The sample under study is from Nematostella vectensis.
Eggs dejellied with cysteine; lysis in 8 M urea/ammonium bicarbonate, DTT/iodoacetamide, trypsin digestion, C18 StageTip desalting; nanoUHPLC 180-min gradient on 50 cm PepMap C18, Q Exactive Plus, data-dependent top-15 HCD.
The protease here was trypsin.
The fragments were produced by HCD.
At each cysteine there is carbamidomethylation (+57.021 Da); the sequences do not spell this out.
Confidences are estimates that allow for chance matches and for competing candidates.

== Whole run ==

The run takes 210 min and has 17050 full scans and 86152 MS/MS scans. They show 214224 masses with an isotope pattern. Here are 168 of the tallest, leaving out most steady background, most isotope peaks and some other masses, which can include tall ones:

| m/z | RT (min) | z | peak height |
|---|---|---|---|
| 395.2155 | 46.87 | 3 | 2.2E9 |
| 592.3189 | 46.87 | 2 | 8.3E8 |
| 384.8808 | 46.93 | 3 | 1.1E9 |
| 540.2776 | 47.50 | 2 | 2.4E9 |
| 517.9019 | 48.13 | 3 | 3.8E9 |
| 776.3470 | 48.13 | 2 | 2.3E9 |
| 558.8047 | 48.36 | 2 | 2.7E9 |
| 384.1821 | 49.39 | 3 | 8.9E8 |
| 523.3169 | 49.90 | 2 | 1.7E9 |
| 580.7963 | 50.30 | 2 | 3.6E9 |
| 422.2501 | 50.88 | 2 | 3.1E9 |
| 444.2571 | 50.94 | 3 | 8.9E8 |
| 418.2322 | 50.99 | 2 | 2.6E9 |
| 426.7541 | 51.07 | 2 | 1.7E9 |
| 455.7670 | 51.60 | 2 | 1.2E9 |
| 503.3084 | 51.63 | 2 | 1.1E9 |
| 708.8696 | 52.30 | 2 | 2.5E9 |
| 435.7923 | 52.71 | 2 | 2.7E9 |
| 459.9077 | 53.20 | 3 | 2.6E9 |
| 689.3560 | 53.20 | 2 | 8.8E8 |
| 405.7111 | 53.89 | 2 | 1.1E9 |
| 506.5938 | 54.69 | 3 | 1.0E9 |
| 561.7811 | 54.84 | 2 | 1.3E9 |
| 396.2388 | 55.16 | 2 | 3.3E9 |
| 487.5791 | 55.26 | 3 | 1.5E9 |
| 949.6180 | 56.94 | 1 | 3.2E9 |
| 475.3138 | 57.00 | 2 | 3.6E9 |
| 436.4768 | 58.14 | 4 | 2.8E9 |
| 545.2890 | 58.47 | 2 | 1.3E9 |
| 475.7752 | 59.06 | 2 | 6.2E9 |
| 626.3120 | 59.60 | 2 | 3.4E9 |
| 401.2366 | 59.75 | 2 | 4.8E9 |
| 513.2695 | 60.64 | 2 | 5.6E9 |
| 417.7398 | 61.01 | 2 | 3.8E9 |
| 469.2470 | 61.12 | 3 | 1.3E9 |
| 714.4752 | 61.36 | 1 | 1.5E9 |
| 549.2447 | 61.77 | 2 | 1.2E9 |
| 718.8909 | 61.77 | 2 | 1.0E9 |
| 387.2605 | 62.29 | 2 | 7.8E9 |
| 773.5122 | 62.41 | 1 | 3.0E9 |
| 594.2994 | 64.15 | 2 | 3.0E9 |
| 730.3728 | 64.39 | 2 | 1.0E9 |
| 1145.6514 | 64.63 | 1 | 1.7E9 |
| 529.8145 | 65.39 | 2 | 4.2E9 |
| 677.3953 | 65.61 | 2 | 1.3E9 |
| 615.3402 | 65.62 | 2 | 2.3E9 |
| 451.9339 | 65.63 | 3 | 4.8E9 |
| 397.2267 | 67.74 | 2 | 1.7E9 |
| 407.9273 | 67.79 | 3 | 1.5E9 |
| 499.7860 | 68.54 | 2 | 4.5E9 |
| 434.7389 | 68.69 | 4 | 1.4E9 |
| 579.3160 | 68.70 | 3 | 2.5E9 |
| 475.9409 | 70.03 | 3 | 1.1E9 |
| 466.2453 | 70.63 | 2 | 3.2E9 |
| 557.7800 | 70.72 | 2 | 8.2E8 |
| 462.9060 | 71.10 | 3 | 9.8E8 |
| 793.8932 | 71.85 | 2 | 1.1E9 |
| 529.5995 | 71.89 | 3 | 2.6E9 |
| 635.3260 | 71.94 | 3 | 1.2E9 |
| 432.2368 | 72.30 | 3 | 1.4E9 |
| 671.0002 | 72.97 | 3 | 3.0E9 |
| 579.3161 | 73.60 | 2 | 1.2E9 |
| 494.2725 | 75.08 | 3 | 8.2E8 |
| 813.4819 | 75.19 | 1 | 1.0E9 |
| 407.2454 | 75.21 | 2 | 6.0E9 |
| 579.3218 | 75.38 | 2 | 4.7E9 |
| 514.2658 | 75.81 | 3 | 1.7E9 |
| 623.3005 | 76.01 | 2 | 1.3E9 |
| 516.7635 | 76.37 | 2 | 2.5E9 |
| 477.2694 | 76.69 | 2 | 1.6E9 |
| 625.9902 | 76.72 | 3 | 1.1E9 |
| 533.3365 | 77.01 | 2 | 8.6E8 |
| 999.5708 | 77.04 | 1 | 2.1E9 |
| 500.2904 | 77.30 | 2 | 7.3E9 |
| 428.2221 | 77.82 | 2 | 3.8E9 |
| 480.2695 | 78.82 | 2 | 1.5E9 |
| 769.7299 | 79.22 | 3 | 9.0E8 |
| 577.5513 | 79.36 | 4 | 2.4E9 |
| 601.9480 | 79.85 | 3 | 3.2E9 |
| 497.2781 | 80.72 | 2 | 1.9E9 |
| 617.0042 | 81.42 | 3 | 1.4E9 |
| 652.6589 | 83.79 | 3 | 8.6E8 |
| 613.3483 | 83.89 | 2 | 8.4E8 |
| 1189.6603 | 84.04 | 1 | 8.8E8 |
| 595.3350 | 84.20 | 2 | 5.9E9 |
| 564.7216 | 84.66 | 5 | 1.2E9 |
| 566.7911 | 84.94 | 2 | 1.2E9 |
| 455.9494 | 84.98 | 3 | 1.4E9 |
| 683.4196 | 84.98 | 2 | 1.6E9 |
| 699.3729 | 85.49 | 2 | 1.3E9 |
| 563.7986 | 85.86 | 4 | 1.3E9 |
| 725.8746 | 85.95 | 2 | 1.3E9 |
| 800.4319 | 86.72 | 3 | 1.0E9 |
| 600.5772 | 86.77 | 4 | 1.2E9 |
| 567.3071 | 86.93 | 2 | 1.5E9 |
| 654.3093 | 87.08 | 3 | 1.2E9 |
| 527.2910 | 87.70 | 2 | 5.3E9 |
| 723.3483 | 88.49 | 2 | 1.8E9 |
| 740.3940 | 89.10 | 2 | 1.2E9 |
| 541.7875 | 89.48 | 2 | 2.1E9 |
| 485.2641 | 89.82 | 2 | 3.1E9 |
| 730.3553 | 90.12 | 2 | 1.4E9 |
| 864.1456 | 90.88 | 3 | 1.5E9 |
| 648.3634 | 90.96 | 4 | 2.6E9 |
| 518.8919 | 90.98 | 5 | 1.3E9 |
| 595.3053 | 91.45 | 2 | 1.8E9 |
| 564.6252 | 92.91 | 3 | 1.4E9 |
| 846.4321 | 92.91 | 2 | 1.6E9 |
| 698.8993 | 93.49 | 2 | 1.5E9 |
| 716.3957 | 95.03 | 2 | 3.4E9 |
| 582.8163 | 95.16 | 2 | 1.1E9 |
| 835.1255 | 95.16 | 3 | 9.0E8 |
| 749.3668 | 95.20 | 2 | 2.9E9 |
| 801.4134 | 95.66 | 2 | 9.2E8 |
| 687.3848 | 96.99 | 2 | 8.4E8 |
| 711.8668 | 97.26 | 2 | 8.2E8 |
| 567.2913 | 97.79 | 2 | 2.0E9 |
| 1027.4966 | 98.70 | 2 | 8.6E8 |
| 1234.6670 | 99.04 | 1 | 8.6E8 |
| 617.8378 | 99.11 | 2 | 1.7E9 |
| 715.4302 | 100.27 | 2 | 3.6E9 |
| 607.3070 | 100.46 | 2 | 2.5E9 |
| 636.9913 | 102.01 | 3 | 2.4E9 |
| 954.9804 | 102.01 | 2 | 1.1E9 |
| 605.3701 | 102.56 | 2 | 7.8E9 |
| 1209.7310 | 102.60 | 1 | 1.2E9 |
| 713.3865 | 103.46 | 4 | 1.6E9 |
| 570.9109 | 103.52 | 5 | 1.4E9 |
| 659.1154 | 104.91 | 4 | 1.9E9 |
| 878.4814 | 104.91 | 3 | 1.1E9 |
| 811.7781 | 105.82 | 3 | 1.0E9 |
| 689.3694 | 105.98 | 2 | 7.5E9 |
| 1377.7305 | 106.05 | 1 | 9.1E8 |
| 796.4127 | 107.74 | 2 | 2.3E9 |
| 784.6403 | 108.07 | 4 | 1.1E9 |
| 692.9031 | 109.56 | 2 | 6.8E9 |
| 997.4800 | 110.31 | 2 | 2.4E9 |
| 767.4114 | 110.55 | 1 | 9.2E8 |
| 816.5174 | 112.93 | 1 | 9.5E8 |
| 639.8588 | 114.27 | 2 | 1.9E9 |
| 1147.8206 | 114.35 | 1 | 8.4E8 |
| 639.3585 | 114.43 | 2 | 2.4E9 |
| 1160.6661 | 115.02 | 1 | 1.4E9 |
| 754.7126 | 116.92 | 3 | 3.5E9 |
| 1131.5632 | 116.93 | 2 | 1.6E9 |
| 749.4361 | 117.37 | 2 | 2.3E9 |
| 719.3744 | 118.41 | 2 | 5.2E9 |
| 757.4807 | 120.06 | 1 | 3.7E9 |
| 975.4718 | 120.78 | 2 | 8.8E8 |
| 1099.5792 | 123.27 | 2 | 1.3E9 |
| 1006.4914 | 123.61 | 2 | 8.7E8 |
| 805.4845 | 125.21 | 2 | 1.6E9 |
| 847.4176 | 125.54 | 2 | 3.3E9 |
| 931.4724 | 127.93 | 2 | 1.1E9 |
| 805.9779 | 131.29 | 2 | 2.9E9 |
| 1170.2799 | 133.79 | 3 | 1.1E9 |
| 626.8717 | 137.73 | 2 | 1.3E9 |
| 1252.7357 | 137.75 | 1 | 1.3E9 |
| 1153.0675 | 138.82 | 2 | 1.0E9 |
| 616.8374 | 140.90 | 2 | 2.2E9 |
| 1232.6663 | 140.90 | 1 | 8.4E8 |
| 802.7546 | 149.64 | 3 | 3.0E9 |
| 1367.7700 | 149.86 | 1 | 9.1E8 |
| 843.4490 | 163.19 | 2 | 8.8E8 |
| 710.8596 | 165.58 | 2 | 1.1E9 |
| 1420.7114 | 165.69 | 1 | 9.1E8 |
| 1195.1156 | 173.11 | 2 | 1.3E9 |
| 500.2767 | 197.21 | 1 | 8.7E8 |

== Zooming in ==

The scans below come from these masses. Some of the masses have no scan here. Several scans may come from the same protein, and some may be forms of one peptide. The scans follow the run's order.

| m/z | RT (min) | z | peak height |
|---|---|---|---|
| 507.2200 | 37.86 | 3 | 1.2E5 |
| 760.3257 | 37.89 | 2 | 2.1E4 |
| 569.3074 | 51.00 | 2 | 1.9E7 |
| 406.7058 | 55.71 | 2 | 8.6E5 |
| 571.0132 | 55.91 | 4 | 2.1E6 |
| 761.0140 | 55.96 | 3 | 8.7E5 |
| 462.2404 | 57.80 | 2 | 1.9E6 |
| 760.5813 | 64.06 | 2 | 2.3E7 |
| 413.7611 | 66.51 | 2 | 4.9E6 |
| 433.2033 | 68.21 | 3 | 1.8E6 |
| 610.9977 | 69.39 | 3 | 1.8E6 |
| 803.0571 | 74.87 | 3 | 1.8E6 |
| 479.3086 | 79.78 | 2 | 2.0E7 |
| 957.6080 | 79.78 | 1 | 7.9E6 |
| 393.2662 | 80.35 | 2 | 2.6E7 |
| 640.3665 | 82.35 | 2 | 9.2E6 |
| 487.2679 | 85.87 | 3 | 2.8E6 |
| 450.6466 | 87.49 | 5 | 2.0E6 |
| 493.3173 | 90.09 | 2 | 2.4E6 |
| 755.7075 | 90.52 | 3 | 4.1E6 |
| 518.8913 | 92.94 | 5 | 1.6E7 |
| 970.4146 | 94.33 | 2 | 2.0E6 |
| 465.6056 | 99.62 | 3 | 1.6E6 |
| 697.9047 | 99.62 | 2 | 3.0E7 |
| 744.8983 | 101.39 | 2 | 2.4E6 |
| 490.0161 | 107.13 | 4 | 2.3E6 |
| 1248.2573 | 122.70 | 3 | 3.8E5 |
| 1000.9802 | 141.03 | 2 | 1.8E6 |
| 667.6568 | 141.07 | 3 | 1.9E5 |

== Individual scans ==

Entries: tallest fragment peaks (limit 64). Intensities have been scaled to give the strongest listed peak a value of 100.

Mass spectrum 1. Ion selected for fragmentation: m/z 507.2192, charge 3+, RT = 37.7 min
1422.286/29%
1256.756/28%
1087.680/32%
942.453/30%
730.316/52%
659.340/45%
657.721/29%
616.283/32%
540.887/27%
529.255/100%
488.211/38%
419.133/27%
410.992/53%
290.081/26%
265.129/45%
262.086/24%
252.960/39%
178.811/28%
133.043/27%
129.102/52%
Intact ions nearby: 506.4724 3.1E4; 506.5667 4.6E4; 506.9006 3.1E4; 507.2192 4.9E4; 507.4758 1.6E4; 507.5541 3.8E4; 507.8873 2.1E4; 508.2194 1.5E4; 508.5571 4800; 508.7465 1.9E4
Plausible peptides:
1) CECKPQTSPCPR | 90%
Labelled peaks: 133.043 a1 | 262.086 a2 | 265.129 y4^2 | 290.081 b2 | 529.255 y4 | 616.283 y5 | 942.453 y8

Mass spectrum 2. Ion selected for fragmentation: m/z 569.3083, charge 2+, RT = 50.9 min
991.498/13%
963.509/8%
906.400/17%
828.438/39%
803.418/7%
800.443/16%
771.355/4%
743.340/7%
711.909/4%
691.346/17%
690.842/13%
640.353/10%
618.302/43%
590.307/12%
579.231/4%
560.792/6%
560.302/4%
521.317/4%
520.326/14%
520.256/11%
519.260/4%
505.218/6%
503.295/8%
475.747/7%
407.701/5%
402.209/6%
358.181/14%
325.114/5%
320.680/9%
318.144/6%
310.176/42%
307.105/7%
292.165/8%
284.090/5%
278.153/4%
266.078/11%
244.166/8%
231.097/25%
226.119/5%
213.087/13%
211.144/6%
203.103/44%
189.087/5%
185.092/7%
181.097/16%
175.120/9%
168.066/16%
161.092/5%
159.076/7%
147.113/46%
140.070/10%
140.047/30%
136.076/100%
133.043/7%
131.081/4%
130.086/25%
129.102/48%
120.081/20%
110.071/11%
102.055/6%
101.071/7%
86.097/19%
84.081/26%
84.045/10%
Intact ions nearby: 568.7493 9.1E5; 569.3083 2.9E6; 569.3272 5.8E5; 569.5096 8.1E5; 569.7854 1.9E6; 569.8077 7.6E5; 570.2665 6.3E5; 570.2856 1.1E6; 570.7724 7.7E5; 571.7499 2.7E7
Plausible peptides:
1) RCTSIPLYK | 99%
Labelled peaks: 84.081 imm. K-NH3 | 86.097 imm. L/I | 129.102 y1-H2O | 130.086 y1-NH3 | 133.043 imm. C(cam) | 136.076 imm. Y | 147.113 y1 | 161.092 internal TS-CO | 189.087 internal TS | 211.144 internal IP | 292.165 y2-H2O | 310.176 y2 | 358.181 b6^2 | 505.218 b4 | 560.302 p-H2O^2 | 560.792 p-NH3^2 | 590.307 a5 | 618.302 b5 | 800.443 a7 | 828.438 b7 | 963.509 a8 | 991.498 b8

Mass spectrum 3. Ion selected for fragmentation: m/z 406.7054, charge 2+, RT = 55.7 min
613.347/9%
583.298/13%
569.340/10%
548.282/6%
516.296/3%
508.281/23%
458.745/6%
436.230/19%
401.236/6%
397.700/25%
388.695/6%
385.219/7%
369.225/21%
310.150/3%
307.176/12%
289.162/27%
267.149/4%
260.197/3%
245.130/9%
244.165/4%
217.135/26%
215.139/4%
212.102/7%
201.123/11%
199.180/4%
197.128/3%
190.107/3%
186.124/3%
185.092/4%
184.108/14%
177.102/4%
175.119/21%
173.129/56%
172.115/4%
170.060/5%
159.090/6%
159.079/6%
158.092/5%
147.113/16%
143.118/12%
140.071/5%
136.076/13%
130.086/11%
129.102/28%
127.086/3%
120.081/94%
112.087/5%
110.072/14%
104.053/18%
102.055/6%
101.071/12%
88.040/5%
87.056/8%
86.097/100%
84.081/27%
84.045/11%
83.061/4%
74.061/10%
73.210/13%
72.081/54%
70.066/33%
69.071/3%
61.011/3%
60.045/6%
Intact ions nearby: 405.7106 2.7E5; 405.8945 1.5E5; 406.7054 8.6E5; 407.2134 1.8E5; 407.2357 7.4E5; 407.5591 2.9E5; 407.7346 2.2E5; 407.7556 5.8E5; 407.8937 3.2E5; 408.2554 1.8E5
Plausible peptides:
1) QTFFGGR | 75%
2) AASFFNR | 25%
Different peptides fit this precursor.
Labelled peaks (best match): 74.061 imm. T | 84.045 imm. Q-NH3 | 101.071 a1 | 112.087 imm. R-NH3 | 120.081 imm. F | 158.092 y1-NH3 | 175.119 y1 | 212.102 b2-H2O | 289.162 y3 | 397.700 p-H2O^2 | 436.230 y4 | 583.298 y5

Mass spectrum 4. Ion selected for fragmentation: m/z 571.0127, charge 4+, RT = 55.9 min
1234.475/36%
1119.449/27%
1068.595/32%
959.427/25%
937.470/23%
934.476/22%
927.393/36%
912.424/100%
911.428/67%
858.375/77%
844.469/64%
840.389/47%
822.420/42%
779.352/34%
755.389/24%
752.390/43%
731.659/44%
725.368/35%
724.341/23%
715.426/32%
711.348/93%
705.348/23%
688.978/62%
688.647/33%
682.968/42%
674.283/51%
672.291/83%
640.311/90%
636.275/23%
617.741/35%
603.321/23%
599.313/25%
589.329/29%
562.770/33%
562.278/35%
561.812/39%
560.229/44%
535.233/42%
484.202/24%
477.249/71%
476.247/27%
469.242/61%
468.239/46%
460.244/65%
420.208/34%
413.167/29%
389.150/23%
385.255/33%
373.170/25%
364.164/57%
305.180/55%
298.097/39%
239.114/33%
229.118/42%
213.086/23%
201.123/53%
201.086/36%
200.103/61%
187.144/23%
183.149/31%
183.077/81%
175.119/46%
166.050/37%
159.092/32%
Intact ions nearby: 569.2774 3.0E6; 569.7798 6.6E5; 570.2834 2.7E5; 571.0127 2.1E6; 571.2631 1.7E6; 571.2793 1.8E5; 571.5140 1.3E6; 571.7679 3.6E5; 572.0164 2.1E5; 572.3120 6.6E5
Plausible peptides:
1) AQQTHTGPILDCTWHDDGTK | 99%
Labelled peaks: 159.092 imm. W | 183.077 b2-NH3 | 200.103 b2 | 305.180 y3 | 389.150 internal LDC | 420.208 y4 | 535.233 y5 | 560.229 y9^2 | 617.741 y10^2 | 672.291 y6 | 674.283 y11^2 | 724.341 b7 | 779.352 y13^2 | 858.375 y7 | 934.476 b9 | 959.427 y8 | 1119.449 y9 | 1234.475 y10
Another precursor seems to contribute: ETAEAYLGCK (2+), giving 364.164 y3 | 477.249 y4 | 640.311 y5 | 711.348 y6 | 840.389 y7 | 911.428 y8

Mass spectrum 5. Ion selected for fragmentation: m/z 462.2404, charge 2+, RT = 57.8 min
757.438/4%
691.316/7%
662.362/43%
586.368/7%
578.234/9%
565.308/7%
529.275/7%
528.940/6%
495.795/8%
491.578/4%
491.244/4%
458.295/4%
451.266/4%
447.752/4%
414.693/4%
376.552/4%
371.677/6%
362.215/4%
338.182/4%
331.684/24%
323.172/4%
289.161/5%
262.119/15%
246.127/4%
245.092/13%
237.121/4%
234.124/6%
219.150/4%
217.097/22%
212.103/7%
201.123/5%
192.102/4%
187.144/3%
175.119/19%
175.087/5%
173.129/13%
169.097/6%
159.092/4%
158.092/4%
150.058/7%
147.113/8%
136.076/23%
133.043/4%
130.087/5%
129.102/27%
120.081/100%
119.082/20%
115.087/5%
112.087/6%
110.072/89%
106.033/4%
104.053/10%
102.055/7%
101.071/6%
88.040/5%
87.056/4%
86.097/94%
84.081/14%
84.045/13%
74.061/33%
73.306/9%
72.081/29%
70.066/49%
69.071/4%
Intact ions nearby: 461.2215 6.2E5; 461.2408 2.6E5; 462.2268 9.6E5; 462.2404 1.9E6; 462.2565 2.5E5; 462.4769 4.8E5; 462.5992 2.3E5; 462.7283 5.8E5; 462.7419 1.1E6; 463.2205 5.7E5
Plausible peptides:
1) FNPNLYR | 80%
Labelled peaks: 70.066 imm. P | 86.097 imm. L/I | 87.056 imm. N | 112.087 imm. R-NH3 | 120.081 imm. F | 136.076 imm. Y | 158.092 y1-NH3 | 175.119 y1 | 212.103 internal NP | 234.124 a2 | 245.092 b2-NH3 | 262.119 b2 | 323.172 y5-NH3^2 | 331.684 y5^2 | 338.182 y2 | 451.266 y3 | 565.308 y4 | 662.362 y5

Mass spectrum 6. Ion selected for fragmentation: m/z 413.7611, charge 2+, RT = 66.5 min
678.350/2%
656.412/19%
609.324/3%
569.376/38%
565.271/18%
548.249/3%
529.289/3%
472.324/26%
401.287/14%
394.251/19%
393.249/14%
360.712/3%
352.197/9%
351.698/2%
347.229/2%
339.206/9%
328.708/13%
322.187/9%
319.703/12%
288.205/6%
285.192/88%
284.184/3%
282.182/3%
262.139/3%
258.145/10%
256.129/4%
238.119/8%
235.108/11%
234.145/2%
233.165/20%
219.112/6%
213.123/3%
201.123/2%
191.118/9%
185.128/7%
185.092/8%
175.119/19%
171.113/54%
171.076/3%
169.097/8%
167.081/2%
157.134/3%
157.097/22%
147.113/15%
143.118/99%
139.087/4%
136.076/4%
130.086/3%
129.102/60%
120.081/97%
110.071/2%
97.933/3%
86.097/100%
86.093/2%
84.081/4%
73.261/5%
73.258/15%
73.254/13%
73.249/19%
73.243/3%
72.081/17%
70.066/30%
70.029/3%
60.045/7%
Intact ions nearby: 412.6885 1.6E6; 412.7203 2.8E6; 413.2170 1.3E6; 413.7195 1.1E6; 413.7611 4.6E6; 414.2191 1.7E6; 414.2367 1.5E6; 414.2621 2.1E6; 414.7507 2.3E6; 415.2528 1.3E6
Plausible peptides:
1) GLSPAILR | 99%
Labelled peaks: 60.045 imm. S | 70.066 imm. P | 86.097 imm. L/I | 143.118 a2 | 157.097 internal SP-CO | 157.134 internal AI-CO | 167.081 internal SP-H2O | 169.097 internal PA | 171.113 b2 | 175.119 y1 | 185.092 internal SP | 185.128 internal AI | 201.123 internal LS | 238.119 internal SPA-H2O | 256.129 internal SPA | 258.145 b3 | 282.182 internal PAI | 285.192 y5^2 | 288.205 y2 | 319.703 y6-H2O^2 | 328.708 y6^2 | 401.287 y3 | 472.324 y4 | 569.376 y5 | 656.412 y6

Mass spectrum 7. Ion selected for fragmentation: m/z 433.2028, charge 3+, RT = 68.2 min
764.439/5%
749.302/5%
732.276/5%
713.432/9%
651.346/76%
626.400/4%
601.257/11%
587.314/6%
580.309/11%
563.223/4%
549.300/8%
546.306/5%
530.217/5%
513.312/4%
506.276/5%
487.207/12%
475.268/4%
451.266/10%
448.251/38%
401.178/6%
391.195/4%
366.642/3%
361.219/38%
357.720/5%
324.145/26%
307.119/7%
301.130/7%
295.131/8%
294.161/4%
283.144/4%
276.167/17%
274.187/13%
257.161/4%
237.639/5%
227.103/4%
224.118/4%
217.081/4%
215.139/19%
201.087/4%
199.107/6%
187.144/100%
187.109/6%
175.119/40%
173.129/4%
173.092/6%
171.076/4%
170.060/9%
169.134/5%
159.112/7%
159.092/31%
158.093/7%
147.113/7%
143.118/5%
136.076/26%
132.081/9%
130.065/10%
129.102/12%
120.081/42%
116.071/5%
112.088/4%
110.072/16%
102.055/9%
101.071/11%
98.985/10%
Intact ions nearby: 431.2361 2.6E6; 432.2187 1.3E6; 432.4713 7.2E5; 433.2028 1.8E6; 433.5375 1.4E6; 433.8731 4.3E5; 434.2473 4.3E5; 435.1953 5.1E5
Plausible peptides:
1) WHYFDTSSVR | 99%
Labelled peaks: 110.072 imm. H | 112.088 imm. R-NH3 | 120.081 imm. F | 136.076 imm. Y | 158.093 y1-NH3 | 159.092 imm. W | 175.119 y1 | 257.161 y2-NH3 | 274.187 y2 | 324.145 b2 | 361.219 y3 | 448.251 y4 | 487.207 b3 | 549.300 y5 | 563.223 internal HYFD | 749.302 b5

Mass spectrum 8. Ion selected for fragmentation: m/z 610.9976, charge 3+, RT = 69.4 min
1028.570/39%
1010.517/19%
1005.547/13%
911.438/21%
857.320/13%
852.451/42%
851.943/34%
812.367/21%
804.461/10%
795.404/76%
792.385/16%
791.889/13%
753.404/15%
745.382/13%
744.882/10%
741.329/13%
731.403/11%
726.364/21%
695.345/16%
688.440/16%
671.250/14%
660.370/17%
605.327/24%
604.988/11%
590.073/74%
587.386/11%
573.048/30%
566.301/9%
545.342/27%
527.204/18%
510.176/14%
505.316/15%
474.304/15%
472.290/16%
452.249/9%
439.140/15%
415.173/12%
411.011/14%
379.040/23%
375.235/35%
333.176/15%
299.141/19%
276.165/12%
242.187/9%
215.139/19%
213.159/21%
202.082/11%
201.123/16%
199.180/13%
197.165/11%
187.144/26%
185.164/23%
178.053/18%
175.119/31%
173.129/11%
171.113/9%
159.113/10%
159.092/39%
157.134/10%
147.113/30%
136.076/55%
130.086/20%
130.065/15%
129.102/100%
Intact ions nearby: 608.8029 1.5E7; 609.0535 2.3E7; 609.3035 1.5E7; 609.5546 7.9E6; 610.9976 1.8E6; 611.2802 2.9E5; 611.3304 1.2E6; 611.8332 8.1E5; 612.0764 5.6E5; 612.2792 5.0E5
Plausible peptides:
1) KLTVEELDRITAEGEK | 99%
Labelled peaks: 129.102 y1-H2O | 130.086 y1-NH3 | 147.113 y1 | 242.187 b2 | 333.176 y3 | 452.249 y8^2 | 566.301 y10^2 | 604.988 p-H2O^3 | 605.327 p-NH3^3 | 695.345 y12^2 | 744.882 y13^2 | 745.382 y13^2+i | 795.404 y14^2 | 851.943 y15^2 | 852.451 y15^2+i

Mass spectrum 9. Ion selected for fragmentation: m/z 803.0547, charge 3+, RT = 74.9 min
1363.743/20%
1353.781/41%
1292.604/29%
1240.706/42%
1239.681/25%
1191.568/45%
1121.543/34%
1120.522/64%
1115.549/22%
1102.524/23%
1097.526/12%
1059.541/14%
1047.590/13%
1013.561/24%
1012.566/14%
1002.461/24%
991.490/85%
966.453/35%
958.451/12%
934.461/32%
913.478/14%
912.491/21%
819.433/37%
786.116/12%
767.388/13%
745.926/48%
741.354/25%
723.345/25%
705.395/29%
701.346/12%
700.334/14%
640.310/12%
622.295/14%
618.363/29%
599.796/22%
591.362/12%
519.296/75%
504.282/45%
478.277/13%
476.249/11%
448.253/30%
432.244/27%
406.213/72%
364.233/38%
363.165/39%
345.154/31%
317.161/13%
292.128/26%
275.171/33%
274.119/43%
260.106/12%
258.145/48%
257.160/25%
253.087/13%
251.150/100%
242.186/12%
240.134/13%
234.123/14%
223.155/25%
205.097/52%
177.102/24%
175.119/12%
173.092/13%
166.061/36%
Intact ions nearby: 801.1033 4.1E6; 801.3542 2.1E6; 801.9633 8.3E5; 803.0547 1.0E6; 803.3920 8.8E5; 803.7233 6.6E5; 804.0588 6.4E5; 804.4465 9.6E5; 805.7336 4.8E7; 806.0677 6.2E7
Plausible peptides:
1) FGSAIAGSHSSITAEGDNSVLMQK | 99%
Labelled peaks: 173.092 internal TA | 177.102 a2 | 205.097 b2 | 257.160 y2-H2O | 258.145 y2-NH3 | 260.106 internal MQ | 274.119 b3-H2O | 275.171 y2 | 292.128 b3 | 345.154 b4-H2O | 363.165 b4 | 406.213 y3 | 448.253 a5 | 476.249 b5 | 519.296 y4 | 599.796 b13-H2O^2 | 618.363 y5 | 705.395 y6 | 819.433 y7 | 934.461 y8 | 966.453 y19^2 | 991.490 y9 | 1002.461 b11 | 1097.526 b12-H2O | 1102.524 y10-H2O | 1115.549 b12 | 1120.522 y10 | 1121.543 y23-H2O^2 | 1191.568 y11 | 1292.604 y12

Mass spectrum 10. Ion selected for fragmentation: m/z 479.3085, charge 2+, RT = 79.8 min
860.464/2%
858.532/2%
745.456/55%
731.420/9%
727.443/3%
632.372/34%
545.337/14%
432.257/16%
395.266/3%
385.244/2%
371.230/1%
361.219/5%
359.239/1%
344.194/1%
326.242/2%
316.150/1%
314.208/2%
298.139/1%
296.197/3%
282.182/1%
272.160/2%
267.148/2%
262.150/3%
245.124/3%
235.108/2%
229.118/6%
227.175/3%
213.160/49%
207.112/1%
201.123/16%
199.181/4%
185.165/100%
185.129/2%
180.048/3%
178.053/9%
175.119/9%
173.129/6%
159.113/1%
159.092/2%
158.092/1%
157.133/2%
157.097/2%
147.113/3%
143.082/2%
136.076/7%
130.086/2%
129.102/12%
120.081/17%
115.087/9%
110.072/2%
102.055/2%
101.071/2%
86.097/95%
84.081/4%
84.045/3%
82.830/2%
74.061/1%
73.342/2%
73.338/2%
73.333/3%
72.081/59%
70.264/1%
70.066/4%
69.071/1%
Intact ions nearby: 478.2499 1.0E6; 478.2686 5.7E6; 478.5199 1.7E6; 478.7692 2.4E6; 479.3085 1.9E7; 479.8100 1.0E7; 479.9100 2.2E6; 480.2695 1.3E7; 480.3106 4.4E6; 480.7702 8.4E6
Plausible peptides:
1) VILSLAVSR | 99%
Labelled peaks: 72.081 imm. V | 86.097 imm. L/I | 157.133 internal LA-CO | 158.092 y1-NH3 | 173.129 internal LS-CO | 175.119 y1 | 185.129 internal LA | 185.165 a2 | 199.181 internal IL-CO | 201.123 internal LS | 213.160 b2 | 227.175 internal IL | 245.124 y2-NH3 | 262.150 y2 | 272.160 internal SLA | 296.197 internal ILS-H2O | 314.208 internal ILS | 326.242 b3 | 344.194 y3-NH3 | 361.219 y3 | 371.230 internal SLAV | 385.244 internal LSLA | 395.266 b4-H2O | 432.257 y4 | 545.337 y5 | 632.372 y6 | 727.443 y7-H2O | 745.456 y7 | 858.532 y8

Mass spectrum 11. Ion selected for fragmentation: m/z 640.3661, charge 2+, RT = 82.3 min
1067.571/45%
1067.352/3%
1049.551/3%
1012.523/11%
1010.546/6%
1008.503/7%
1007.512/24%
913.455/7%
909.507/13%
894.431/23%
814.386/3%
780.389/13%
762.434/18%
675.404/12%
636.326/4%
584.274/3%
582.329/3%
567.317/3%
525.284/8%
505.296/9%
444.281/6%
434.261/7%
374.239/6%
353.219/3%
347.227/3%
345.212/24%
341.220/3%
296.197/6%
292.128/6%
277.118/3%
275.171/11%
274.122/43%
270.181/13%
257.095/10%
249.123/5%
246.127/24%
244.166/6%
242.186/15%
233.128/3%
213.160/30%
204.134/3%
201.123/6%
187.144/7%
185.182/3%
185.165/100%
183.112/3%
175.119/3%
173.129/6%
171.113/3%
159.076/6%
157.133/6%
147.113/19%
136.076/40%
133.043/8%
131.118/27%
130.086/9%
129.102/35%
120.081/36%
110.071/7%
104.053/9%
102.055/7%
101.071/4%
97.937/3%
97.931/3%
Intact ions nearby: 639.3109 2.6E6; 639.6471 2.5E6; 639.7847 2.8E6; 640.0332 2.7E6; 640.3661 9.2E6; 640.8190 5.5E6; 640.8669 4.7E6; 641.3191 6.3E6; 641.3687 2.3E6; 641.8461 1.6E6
Plausible peptides:
1) VIGTFSGIASTVK | 99%
Labelled peaks: 120.081 imm. F | 129.102 y1-H2O | 130.086 y1-NH3 | 147.113 y1 | 159.076 internal GT | 171.113 internal IG | 173.129 internal TV-CO | 183.112 internal TV-H2O | 185.165 a2 | 201.123 internal TV | 213.160 b2 | 242.186 a3 | 249.123 internal TF | 270.181 b3 | 292.128 internal FSG | 347.227 y3 | 353.219 b4-H2O | 434.261 y4 | 505.296 y5 | 525.284 y11-H2O^2 | 675.404 y7 | 762.434 y8 | 909.507 y9 | 1010.546 y10 | 1049.551 y11-H2O | 1067.571 y11
Another precursor seems to contribute: LCLNGSFDVAGK (2+), giving 204.134 y2 | 274.122 b2 | 275.171 y3 | 374.239 y4 | 780.389 y8 | 894.431 y9 | 1007.512 y10

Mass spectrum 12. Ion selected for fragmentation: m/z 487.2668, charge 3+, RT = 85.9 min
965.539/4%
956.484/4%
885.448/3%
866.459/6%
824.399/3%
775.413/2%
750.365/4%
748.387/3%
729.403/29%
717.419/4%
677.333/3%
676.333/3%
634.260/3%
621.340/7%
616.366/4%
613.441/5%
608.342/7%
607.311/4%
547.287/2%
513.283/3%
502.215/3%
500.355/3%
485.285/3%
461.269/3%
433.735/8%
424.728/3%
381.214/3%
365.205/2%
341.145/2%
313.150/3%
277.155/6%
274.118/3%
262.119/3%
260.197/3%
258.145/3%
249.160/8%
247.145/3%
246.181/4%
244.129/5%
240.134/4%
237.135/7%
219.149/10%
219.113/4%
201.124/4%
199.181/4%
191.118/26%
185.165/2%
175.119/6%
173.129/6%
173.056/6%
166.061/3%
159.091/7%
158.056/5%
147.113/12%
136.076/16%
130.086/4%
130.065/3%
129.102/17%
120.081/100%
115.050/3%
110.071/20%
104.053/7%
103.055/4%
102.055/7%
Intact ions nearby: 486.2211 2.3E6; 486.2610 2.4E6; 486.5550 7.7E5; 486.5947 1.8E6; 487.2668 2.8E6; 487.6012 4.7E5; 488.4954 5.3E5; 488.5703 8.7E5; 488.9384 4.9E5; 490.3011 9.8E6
Plausible peptides:
1) AFYIVHPTVWAR | 90%
Labelled peaks: 110.071 imm. H | 120.081 imm. F | 136.076 imm. Y | 159.091 imm. W | 173.129 internal TV-CO | 175.119 y1 | 191.118 a2 | 201.124 internal TV | 219.113 b2 | 237.135 internal VH | 249.160 internal YI-CO | 277.155 internal YI | 365.205 y6^2 | 424.728 y7-H2O^2 | 433.735 y7^2 | 513.283 internal YIVH | 621.340 y10^2 | 729.403 y6 | 866.459 y7 | 965.539 y8

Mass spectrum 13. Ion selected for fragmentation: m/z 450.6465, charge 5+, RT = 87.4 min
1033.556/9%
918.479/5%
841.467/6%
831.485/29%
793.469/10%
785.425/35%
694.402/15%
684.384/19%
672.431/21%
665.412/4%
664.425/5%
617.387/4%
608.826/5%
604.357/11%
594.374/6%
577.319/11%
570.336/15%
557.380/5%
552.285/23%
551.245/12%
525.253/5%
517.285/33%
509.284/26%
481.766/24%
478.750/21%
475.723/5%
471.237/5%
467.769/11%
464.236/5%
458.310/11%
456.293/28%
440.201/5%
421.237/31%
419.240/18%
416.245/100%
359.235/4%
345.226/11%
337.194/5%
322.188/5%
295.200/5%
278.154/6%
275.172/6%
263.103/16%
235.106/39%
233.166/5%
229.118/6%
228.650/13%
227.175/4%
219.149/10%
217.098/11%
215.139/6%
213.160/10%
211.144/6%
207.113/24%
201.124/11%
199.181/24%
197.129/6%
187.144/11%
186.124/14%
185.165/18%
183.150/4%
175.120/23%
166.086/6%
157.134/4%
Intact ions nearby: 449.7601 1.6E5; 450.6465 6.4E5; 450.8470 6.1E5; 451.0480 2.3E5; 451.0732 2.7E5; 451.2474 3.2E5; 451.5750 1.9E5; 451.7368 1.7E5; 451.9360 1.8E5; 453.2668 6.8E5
Plausible peptides:
1) HRLPIVDMALFDFGKPHQK | 99%
Labelled peaks: 275.172 y2 | 416.245 b7^2 | 421.237 y7^2 | 478.750 y8^2 | 481.766 b8^2 | 509.284 y4 | 517.285 b9^2 | 552.285 y9^2 | 608.826 y10^2 | 617.387 b5 | 694.402 y6 | 831.485 b7 | 841.467 y7 | 1033.556 b9

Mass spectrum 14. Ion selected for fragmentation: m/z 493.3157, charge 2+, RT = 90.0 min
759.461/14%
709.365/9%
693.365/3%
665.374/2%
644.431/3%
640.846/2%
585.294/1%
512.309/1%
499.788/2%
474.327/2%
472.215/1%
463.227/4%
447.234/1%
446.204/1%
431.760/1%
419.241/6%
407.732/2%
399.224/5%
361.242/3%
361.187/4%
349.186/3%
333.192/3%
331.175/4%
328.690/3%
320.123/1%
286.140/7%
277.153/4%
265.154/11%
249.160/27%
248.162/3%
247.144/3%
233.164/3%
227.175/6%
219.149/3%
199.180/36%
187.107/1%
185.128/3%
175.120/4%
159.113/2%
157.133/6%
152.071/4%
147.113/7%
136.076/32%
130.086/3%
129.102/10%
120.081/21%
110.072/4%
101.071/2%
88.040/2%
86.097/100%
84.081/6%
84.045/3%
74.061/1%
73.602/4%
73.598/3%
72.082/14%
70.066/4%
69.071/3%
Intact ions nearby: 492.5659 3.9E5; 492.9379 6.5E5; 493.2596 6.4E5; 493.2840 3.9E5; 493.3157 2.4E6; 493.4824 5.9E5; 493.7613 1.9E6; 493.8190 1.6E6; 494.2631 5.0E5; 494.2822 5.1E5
Plausible peptides:
1) LIDGILLTK | 90%
Labelled peaks: 74.061 imm. T | 84.081 imm. K-NH3 | 86.097 imm. L/I | 88.040 imm. D | 129.102 y1-H2O | 130.086 y1-NH3 | 147.113 y1 | 199.180 a2 | 227.175 b2 | 248.162 y2 | 286.140 internal IDG | 361.242 y3 | 399.224 b4 | 474.327 y4 | 512.309 b5 | 644.431 y6 | 759.461 y7

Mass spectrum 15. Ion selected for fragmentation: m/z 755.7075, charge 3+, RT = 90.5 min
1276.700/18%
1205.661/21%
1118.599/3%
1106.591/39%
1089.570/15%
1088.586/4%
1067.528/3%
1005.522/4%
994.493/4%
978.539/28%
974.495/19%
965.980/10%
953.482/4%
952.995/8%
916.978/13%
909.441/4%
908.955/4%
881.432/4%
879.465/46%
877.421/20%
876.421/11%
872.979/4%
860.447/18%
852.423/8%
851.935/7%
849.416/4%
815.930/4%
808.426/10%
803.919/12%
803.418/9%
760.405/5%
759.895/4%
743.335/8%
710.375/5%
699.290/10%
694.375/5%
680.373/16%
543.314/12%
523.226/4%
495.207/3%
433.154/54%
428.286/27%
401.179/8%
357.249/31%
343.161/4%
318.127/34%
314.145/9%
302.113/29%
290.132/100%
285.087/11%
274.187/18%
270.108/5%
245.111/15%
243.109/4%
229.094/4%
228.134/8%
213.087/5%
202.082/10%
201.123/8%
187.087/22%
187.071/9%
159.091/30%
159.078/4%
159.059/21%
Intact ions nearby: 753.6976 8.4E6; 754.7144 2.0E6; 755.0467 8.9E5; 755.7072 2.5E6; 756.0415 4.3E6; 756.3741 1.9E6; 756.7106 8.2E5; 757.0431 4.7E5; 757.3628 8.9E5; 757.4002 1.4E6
Plausible peptides:
1) MWDLNSNQAVQVAQHDAPIK | 99%
Labelled peaks: 159.078 internal DA-CO | 159.091 imm. W | 187.071 internal DA | 202.082 internal NS | 228.134 internal LN | 243.109 internal NQ | 290.132 a2 | 302.113 internal WD | 314.145 internal NQA | 318.127 b2 | 343.161 internal DLN | 357.249 y3 | 401.179 internal SNQA | 428.286 y4 | 433.154 b3 | 543.314 y5 | 680.373 y6 | 694.375 y13-NH3^2 | 759.895 y14^2 | 803.418 y15^2 | 803.919 y15^2+i | 808.426 y7 | 851.935 y16-NH3^2 | 860.447 y16^2 | 879.465 y8 | 916.978 y17^2 | 965.980 y18-NH3^2 | 974.495 y18^2 | 978.539 y9 | 1067.528 y19^2 | 1088.586 y10-H2O | 1089.570 y10-NH3 | 1106.591 y10 | 1205.661 y11 | 1276.700 y12

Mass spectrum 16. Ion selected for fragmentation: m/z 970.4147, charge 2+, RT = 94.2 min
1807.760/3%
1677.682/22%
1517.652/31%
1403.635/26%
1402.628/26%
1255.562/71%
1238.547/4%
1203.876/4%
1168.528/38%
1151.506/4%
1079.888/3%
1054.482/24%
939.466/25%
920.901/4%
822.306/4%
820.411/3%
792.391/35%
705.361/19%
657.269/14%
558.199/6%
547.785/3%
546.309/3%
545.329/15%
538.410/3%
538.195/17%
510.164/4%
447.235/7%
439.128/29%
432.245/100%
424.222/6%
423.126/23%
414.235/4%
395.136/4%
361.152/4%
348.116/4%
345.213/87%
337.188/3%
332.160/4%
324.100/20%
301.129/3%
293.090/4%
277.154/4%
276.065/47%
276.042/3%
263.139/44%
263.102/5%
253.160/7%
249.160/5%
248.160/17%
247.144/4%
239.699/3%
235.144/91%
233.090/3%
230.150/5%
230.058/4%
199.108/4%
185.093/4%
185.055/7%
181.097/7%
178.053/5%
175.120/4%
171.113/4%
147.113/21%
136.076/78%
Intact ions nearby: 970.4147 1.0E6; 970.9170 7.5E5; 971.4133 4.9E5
Plausible peptides:
1) VYCDFSNDFSCISPTK | 99%
Labelled peaks: 136.076 imm. Y | 147.113 y1 | 171.113 internal PT-CO | 181.097 internal PT-H2O | 185.093 internal SP | 199.108 internal PT | 230.150 y2-H2O | 235.144 a2 | 248.160 y2 | 263.102 internal DF | 263.139 b2 | 276.065 internal CD | 324.100 internal YC | 345.213 y3 | 361.152 internal SCI | 395.136 internal FSC | 414.235 y4-H2O | 432.245 y4 | 439.128 internal YCD | 510.164 internal CDFS | 538.195 b4 | 545.329 y5 | 705.361 y6 | 792.391 y7 | 939.466 y8 | 1054.482 y9 | 1151.506 y10-NH3 | 1168.528 y10 | 1255.562 y11 | 1402.628 y12 | 1403.635 y12+i | 1517.652 y13 | 1677.682 y14

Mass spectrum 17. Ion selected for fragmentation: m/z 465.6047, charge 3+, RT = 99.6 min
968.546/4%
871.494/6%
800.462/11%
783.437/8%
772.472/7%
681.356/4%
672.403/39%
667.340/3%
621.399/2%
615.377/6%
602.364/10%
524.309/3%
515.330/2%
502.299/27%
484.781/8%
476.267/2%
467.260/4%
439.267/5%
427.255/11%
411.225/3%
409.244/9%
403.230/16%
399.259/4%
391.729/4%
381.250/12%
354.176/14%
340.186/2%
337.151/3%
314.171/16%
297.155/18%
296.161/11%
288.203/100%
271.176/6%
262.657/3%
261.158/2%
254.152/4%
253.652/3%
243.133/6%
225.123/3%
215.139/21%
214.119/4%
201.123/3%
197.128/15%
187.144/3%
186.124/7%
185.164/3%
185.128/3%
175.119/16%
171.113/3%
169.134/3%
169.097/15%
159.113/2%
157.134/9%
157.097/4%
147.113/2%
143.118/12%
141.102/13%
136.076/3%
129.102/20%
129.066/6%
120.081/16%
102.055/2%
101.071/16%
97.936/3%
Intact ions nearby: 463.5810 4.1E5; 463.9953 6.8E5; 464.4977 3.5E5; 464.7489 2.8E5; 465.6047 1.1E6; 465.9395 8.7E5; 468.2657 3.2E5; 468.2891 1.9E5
Plausible peptides:
1) EIAIPAQGIVDIR | 99%
Labelled peaks: 101.071 imm. Q | 102.055 a1 | 141.102 internal PA-CO | 143.118 internal GI-CO | 157.134 internal IA-CO | 169.097 internal PA | 171.113 internal GI | 175.119 y1 | 185.128 internal IA | 215.139 a2 | 225.123 b2-H2O | 243.133 b2 | 271.176 y2-NH3 | 288.203 y2 | 296.161 b3-H2O | 297.155 internal PAQ | 314.171 b3 | 354.176 internal PAQG | 391.729 y7-H2O^2 | 399.259 a4 | 403.230 y3 | 409.244 b4-H2O | 427.255 b4 | 467.260 internal PAQGI | 476.267 y9-NH3^2 | 484.781 y9^2 | 502.299 y4 | 524.309 b5 | 615.377 y5 | 672.403 y6 | 783.437 y7-NH3 | 800.462 y7 | 871.494 y8 | 968.546 y9

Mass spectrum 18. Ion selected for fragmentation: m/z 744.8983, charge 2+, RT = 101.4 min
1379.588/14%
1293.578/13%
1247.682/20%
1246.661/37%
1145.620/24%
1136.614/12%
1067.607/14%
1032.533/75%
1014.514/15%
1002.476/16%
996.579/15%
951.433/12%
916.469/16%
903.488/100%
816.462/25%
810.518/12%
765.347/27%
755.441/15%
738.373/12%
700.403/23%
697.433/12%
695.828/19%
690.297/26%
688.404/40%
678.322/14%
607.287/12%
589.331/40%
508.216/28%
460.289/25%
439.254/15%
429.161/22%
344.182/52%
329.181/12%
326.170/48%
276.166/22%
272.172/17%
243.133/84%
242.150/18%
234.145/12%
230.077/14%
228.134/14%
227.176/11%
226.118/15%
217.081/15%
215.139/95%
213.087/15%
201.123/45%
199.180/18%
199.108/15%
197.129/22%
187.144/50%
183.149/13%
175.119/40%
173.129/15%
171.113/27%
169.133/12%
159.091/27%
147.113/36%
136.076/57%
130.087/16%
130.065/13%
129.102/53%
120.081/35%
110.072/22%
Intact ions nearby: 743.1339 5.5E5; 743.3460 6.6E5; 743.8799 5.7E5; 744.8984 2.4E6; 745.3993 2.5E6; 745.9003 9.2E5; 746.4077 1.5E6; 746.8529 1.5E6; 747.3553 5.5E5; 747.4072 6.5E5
Plausible peptides:
1) LETLESQVEALTR | 99%
Labelled peaks: 175.119 y1 | 215.139 a2 | 217.081 internal ES | 228.134 internal QV | 243.133 b2 | 276.166 y2 | 326.170 b3-H2O | 344.182 b3 | 439.254 b4-H2O | 460.289 y4 | 589.331 y5 | 688.404 y6 | 816.462 y7 | 903.488 y8 | 1014.514 y9-H2O | 1032.533 y9 | 1145.620 y10 | 1246.661 y11

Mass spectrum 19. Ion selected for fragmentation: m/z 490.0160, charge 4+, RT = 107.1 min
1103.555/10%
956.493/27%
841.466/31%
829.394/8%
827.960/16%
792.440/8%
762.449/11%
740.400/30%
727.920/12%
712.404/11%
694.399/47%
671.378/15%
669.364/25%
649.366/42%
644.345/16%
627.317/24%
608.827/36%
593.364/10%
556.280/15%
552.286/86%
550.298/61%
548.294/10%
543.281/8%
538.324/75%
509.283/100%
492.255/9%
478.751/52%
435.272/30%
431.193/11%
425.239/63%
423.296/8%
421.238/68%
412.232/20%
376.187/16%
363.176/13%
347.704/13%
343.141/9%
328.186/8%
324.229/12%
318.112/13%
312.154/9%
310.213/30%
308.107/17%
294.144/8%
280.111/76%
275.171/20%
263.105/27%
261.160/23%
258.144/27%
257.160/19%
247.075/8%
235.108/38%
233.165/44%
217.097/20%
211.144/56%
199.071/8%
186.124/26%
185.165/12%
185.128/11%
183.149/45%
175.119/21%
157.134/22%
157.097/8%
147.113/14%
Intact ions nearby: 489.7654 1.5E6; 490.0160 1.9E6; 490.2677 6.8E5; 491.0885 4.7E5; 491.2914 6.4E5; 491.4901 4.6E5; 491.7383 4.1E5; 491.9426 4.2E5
Plausible peptides:
1) LPIVDMALFDFGKPHQK via the M+1 peak | 99%
Labelled peaks: 147.113 y1 | 157.134 internal AL-CO | 183.149 a2 | 185.128 internal AL | 186.124 internal GK | 211.144 b2 | 233.165 internal LF-CO | 247.075 internal DM | 257.160 y2-H2O | 258.144 y2-NH3 | 261.160 internal LF | 275.171 y2 | 310.213 internal PIV | 318.112 internal DMA | 324.229 b3 | 328.186 internal IVD | 347.704 y6^2 | 363.176 internal PHQ | 376.187 internal LFD | 412.232 y3 | 421.238 y7^2 | 423.296 b4 | 425.239 internal PIVD | 431.193 internal DMAL | 478.751 y8^2 | 492.255 y4-NH3 | 509.283 y4 | 538.324 b5 | 543.281 y9-H2O^2 | 552.286 y9^2 | 556.280 internal PIVDM | 608.827 y10^2 | 627.317 internal PIVDMA | 644.345 y11^2 | 669.364 b6 | 694.399 y6 | 712.404 a7 | 740.400 b7 | 841.466 y7 | 956.493 y8 | 1103.555 y9

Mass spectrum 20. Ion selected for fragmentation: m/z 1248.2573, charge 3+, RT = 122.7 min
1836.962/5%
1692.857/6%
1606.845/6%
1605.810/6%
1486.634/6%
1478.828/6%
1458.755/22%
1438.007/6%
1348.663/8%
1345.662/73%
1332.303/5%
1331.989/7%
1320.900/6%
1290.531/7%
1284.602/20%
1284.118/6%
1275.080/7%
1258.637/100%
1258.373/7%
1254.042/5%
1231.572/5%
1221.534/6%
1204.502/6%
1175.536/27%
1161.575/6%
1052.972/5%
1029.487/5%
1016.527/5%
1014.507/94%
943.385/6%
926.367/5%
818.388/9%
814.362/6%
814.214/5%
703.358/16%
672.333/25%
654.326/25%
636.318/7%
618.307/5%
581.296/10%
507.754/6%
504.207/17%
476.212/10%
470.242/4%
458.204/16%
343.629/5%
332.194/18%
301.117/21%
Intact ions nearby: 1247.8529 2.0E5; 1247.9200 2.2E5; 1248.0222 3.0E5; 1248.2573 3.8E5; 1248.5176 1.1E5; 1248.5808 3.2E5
Plausible peptides:
1) WSTTPVPNYEPGSNESQSSSFLSPFPVDEEINAK via the M+2 peak | 80%
2) WSTTPVPNYEPGSN(deam)ESQSSSFLSPFPVDEEINAK via the M+1 peak | 5%
A deamidated peptide is hard to tell from a heavier isotope of the unmodified one.
Labelled peaks (best match): 332.194 y3 | 458.204 b4-H2O | 476.212 b4 | 504.207 internal PNYE | 507.754 y9^2 | 581.296 y10^2 | 654.326 b6-H2O | 672.333 b6 | 703.358 y6 | 818.388 y7 | 1014.507 y9 | 1161.575 y10 | 1175.536 b10 | 1258.637 y11 | 1275.080 y24-NH3^2 | 1345.662 y12 | 1458.755 y13 | 1605.810 y14 | 1692.857 y15

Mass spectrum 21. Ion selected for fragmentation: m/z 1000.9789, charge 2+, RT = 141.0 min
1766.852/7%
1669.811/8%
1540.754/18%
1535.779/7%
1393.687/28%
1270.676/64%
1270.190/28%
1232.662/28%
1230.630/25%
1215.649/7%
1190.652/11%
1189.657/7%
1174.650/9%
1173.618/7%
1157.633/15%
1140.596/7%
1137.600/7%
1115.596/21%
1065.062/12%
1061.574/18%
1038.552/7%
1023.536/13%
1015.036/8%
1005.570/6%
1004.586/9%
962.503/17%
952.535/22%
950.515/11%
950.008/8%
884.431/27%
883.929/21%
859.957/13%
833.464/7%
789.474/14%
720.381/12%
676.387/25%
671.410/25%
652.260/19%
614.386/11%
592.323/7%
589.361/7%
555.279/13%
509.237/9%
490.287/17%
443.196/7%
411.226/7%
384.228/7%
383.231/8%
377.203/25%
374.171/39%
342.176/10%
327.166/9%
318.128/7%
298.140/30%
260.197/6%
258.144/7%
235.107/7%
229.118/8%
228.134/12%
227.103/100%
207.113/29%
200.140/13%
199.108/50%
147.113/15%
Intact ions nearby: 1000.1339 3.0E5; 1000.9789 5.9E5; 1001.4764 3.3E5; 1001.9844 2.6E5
Plausible peptides:
1) SFPEFYDYYISVITEK | 99%
Labelled peaks: 147.113 y1 | 207.113 a2 | 235.107 b2 | 258.144 y2-H2O | 374.171 internal FPE | 377.203 y3 | 443.196 b4-H2O | 490.287 y4 | 589.361 y5 | 652.260 internal PEFYD | 676.387 y6 | 789.474 y7 | 883.929 y14^2 | 884.431 y14^2+i | 952.535 y8 | 1115.596 y9 | 1230.630 y10 | 1393.687 y11 | 1540.754 y12 | 1669.811 y13 | 1766.852 y14

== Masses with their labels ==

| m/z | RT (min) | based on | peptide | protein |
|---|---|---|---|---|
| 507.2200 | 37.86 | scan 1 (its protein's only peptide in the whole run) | CECKPQTSPCPR | Platelet-derived growth factor (PDGF) family profile domain-containing protein (A7RN76) (rests on one peptide) |
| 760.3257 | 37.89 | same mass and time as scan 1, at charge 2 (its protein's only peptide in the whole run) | CECKPQTSPCPR | Platelet-derived growth factor (PDGF) family profile domain-containing protein (A7RN76) (rests on one peptide) |
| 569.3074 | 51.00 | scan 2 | RCTSIPLYK | Uncharacterized protein (A7SIQ2) |
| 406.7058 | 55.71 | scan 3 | QTFFGGR (uncertain) | Heparanase (A7SUG9), if the peptide is right |
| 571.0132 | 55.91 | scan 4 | AQQTHTGPILDCTWHDDGTK | mRNA export factor (A7RMB7) |
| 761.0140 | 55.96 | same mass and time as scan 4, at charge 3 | AQQTHTGPILDCTWHDDGTK | mRNA export factor (A7RMB7) |
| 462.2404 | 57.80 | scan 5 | FNPNLYR (uncertain) | Ubiquitin-conjugating enzyme E2 Z (A7RGR4), if the peptide is right |
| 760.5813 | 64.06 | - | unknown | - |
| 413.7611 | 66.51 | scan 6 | GLSPAILR | Heparanase (A7SUG9) |
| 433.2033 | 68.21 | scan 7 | WHYFDTSSVR | Heparanase (A7SUG9) |
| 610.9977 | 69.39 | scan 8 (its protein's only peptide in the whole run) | KLTVEELDRITAEGEK | Tudor domain-containing protein (A7TBM7) (rests on one peptide) |
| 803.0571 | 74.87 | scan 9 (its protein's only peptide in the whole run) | FGSAIAGSHSSITAEGDNSVLMQK | acyl-CoA oxidase (A7SKL5) (rests on one peptide) |
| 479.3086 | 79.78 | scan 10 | VILSLAVSR | Transcriptional activator protein Pur-alpha (A7S9M7) |
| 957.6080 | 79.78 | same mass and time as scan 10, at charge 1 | VILSLAVSR | Transcriptional activator protein Pur-alpha (A7S9M7) |
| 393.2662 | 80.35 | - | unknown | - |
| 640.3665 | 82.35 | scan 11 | VIGTFSGIASTVK | SRP54-type proteins GTP-binding domain-containing protein (A7RR36) |
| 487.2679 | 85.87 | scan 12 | AFYIVHPTVWAR | gdap2 |
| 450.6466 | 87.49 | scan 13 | HRLPIVDMALFDFGKPHQK | Uncharacterized protein (A7S046) |
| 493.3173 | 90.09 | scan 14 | LIDGILLTK | SRP54-type proteins GTP-binding domain-containing protein (A7RR36) |
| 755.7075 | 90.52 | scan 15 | MWDLNSNQAVQVAQHDAPIK | mRNA export factor (A7RMB7) |
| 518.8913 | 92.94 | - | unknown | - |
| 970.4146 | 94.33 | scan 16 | VYCDFSNDFSCISPTK | Uncharacterized protein (A7S046) |
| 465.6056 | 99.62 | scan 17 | EIAIPAQGIVDIR | Transcriptional activator protein Pur-alpha (A7S9M7) |
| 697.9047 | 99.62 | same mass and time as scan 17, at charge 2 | EIAIPAQGIVDIR | Transcriptional activator protein Pur-alpha (A7S9M7) |
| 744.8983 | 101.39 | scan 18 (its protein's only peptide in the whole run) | LETLESQVEALTR | Sarcolemmal membrane-associated protein (A7RNL7) (rests on one peptide) |
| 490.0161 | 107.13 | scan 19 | LPIVDMALFDFGKPHQK via the M+1 peak | Uncharacterized protein (A7S046) |
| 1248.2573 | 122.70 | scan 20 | WSTTPVPNYEPGSNESQSSSFLSPFPVDEEINAK via the M+2 peak (uncertain) | gdap2 |
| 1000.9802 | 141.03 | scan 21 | SFPEFYDYYISVITEK | Ubiquitin-conjugating enzyme E2 Z (A7RGR4) |
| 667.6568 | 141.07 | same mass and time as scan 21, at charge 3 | SFPEFYDYYISVITEK | Ubiquitin-conjugating enzyme E2 Z (A7RGR4) |

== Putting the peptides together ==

- Scans 4 and 15: 2 peptides of mRNA export factor (NEMVEDRAFT_v1g199227, A7RMB7). These scans cover residues 50-69 and 81-100 of its 335 residues.
- Scans 6 and 7: 2 peptides of Heparanase (NEMVEDRAFT_v1g132247, A7SUG9). These scans cover residues 26-35 and 42-49 of its 481 residues. Scan 3 may belong here too.
- Scans 10 and 17: 2 peptides of Transcriptional activator protein Pur-alpha (NEMVEDRAFT_v1g52380, A7S9M7). These scans cover residues 44-52 and 123-135 of its 207 residues.
- Scans 11 and 14: 2 peptides of SRP54-type proteins GTP-binding domain-containing protein (NEMVEDRAFT_v1g90575, A7RR36). These scans cover residues 361-373 and 568-576 of its 625 residues.
- Scans 12 and 20: 2 peptides of Protein GDAP2 homolog (gdap2, A7T167). These scans cover residues 19-52 and 425-436 of its 502 residues.
- Scans 13, 16 and 19: 3 peptides of Uncharacterized protein (NEMVEDRAFT_v1g204742, A7S046). These scans cover residues 1240-1255 and 1371-1389 of its 1400 residues.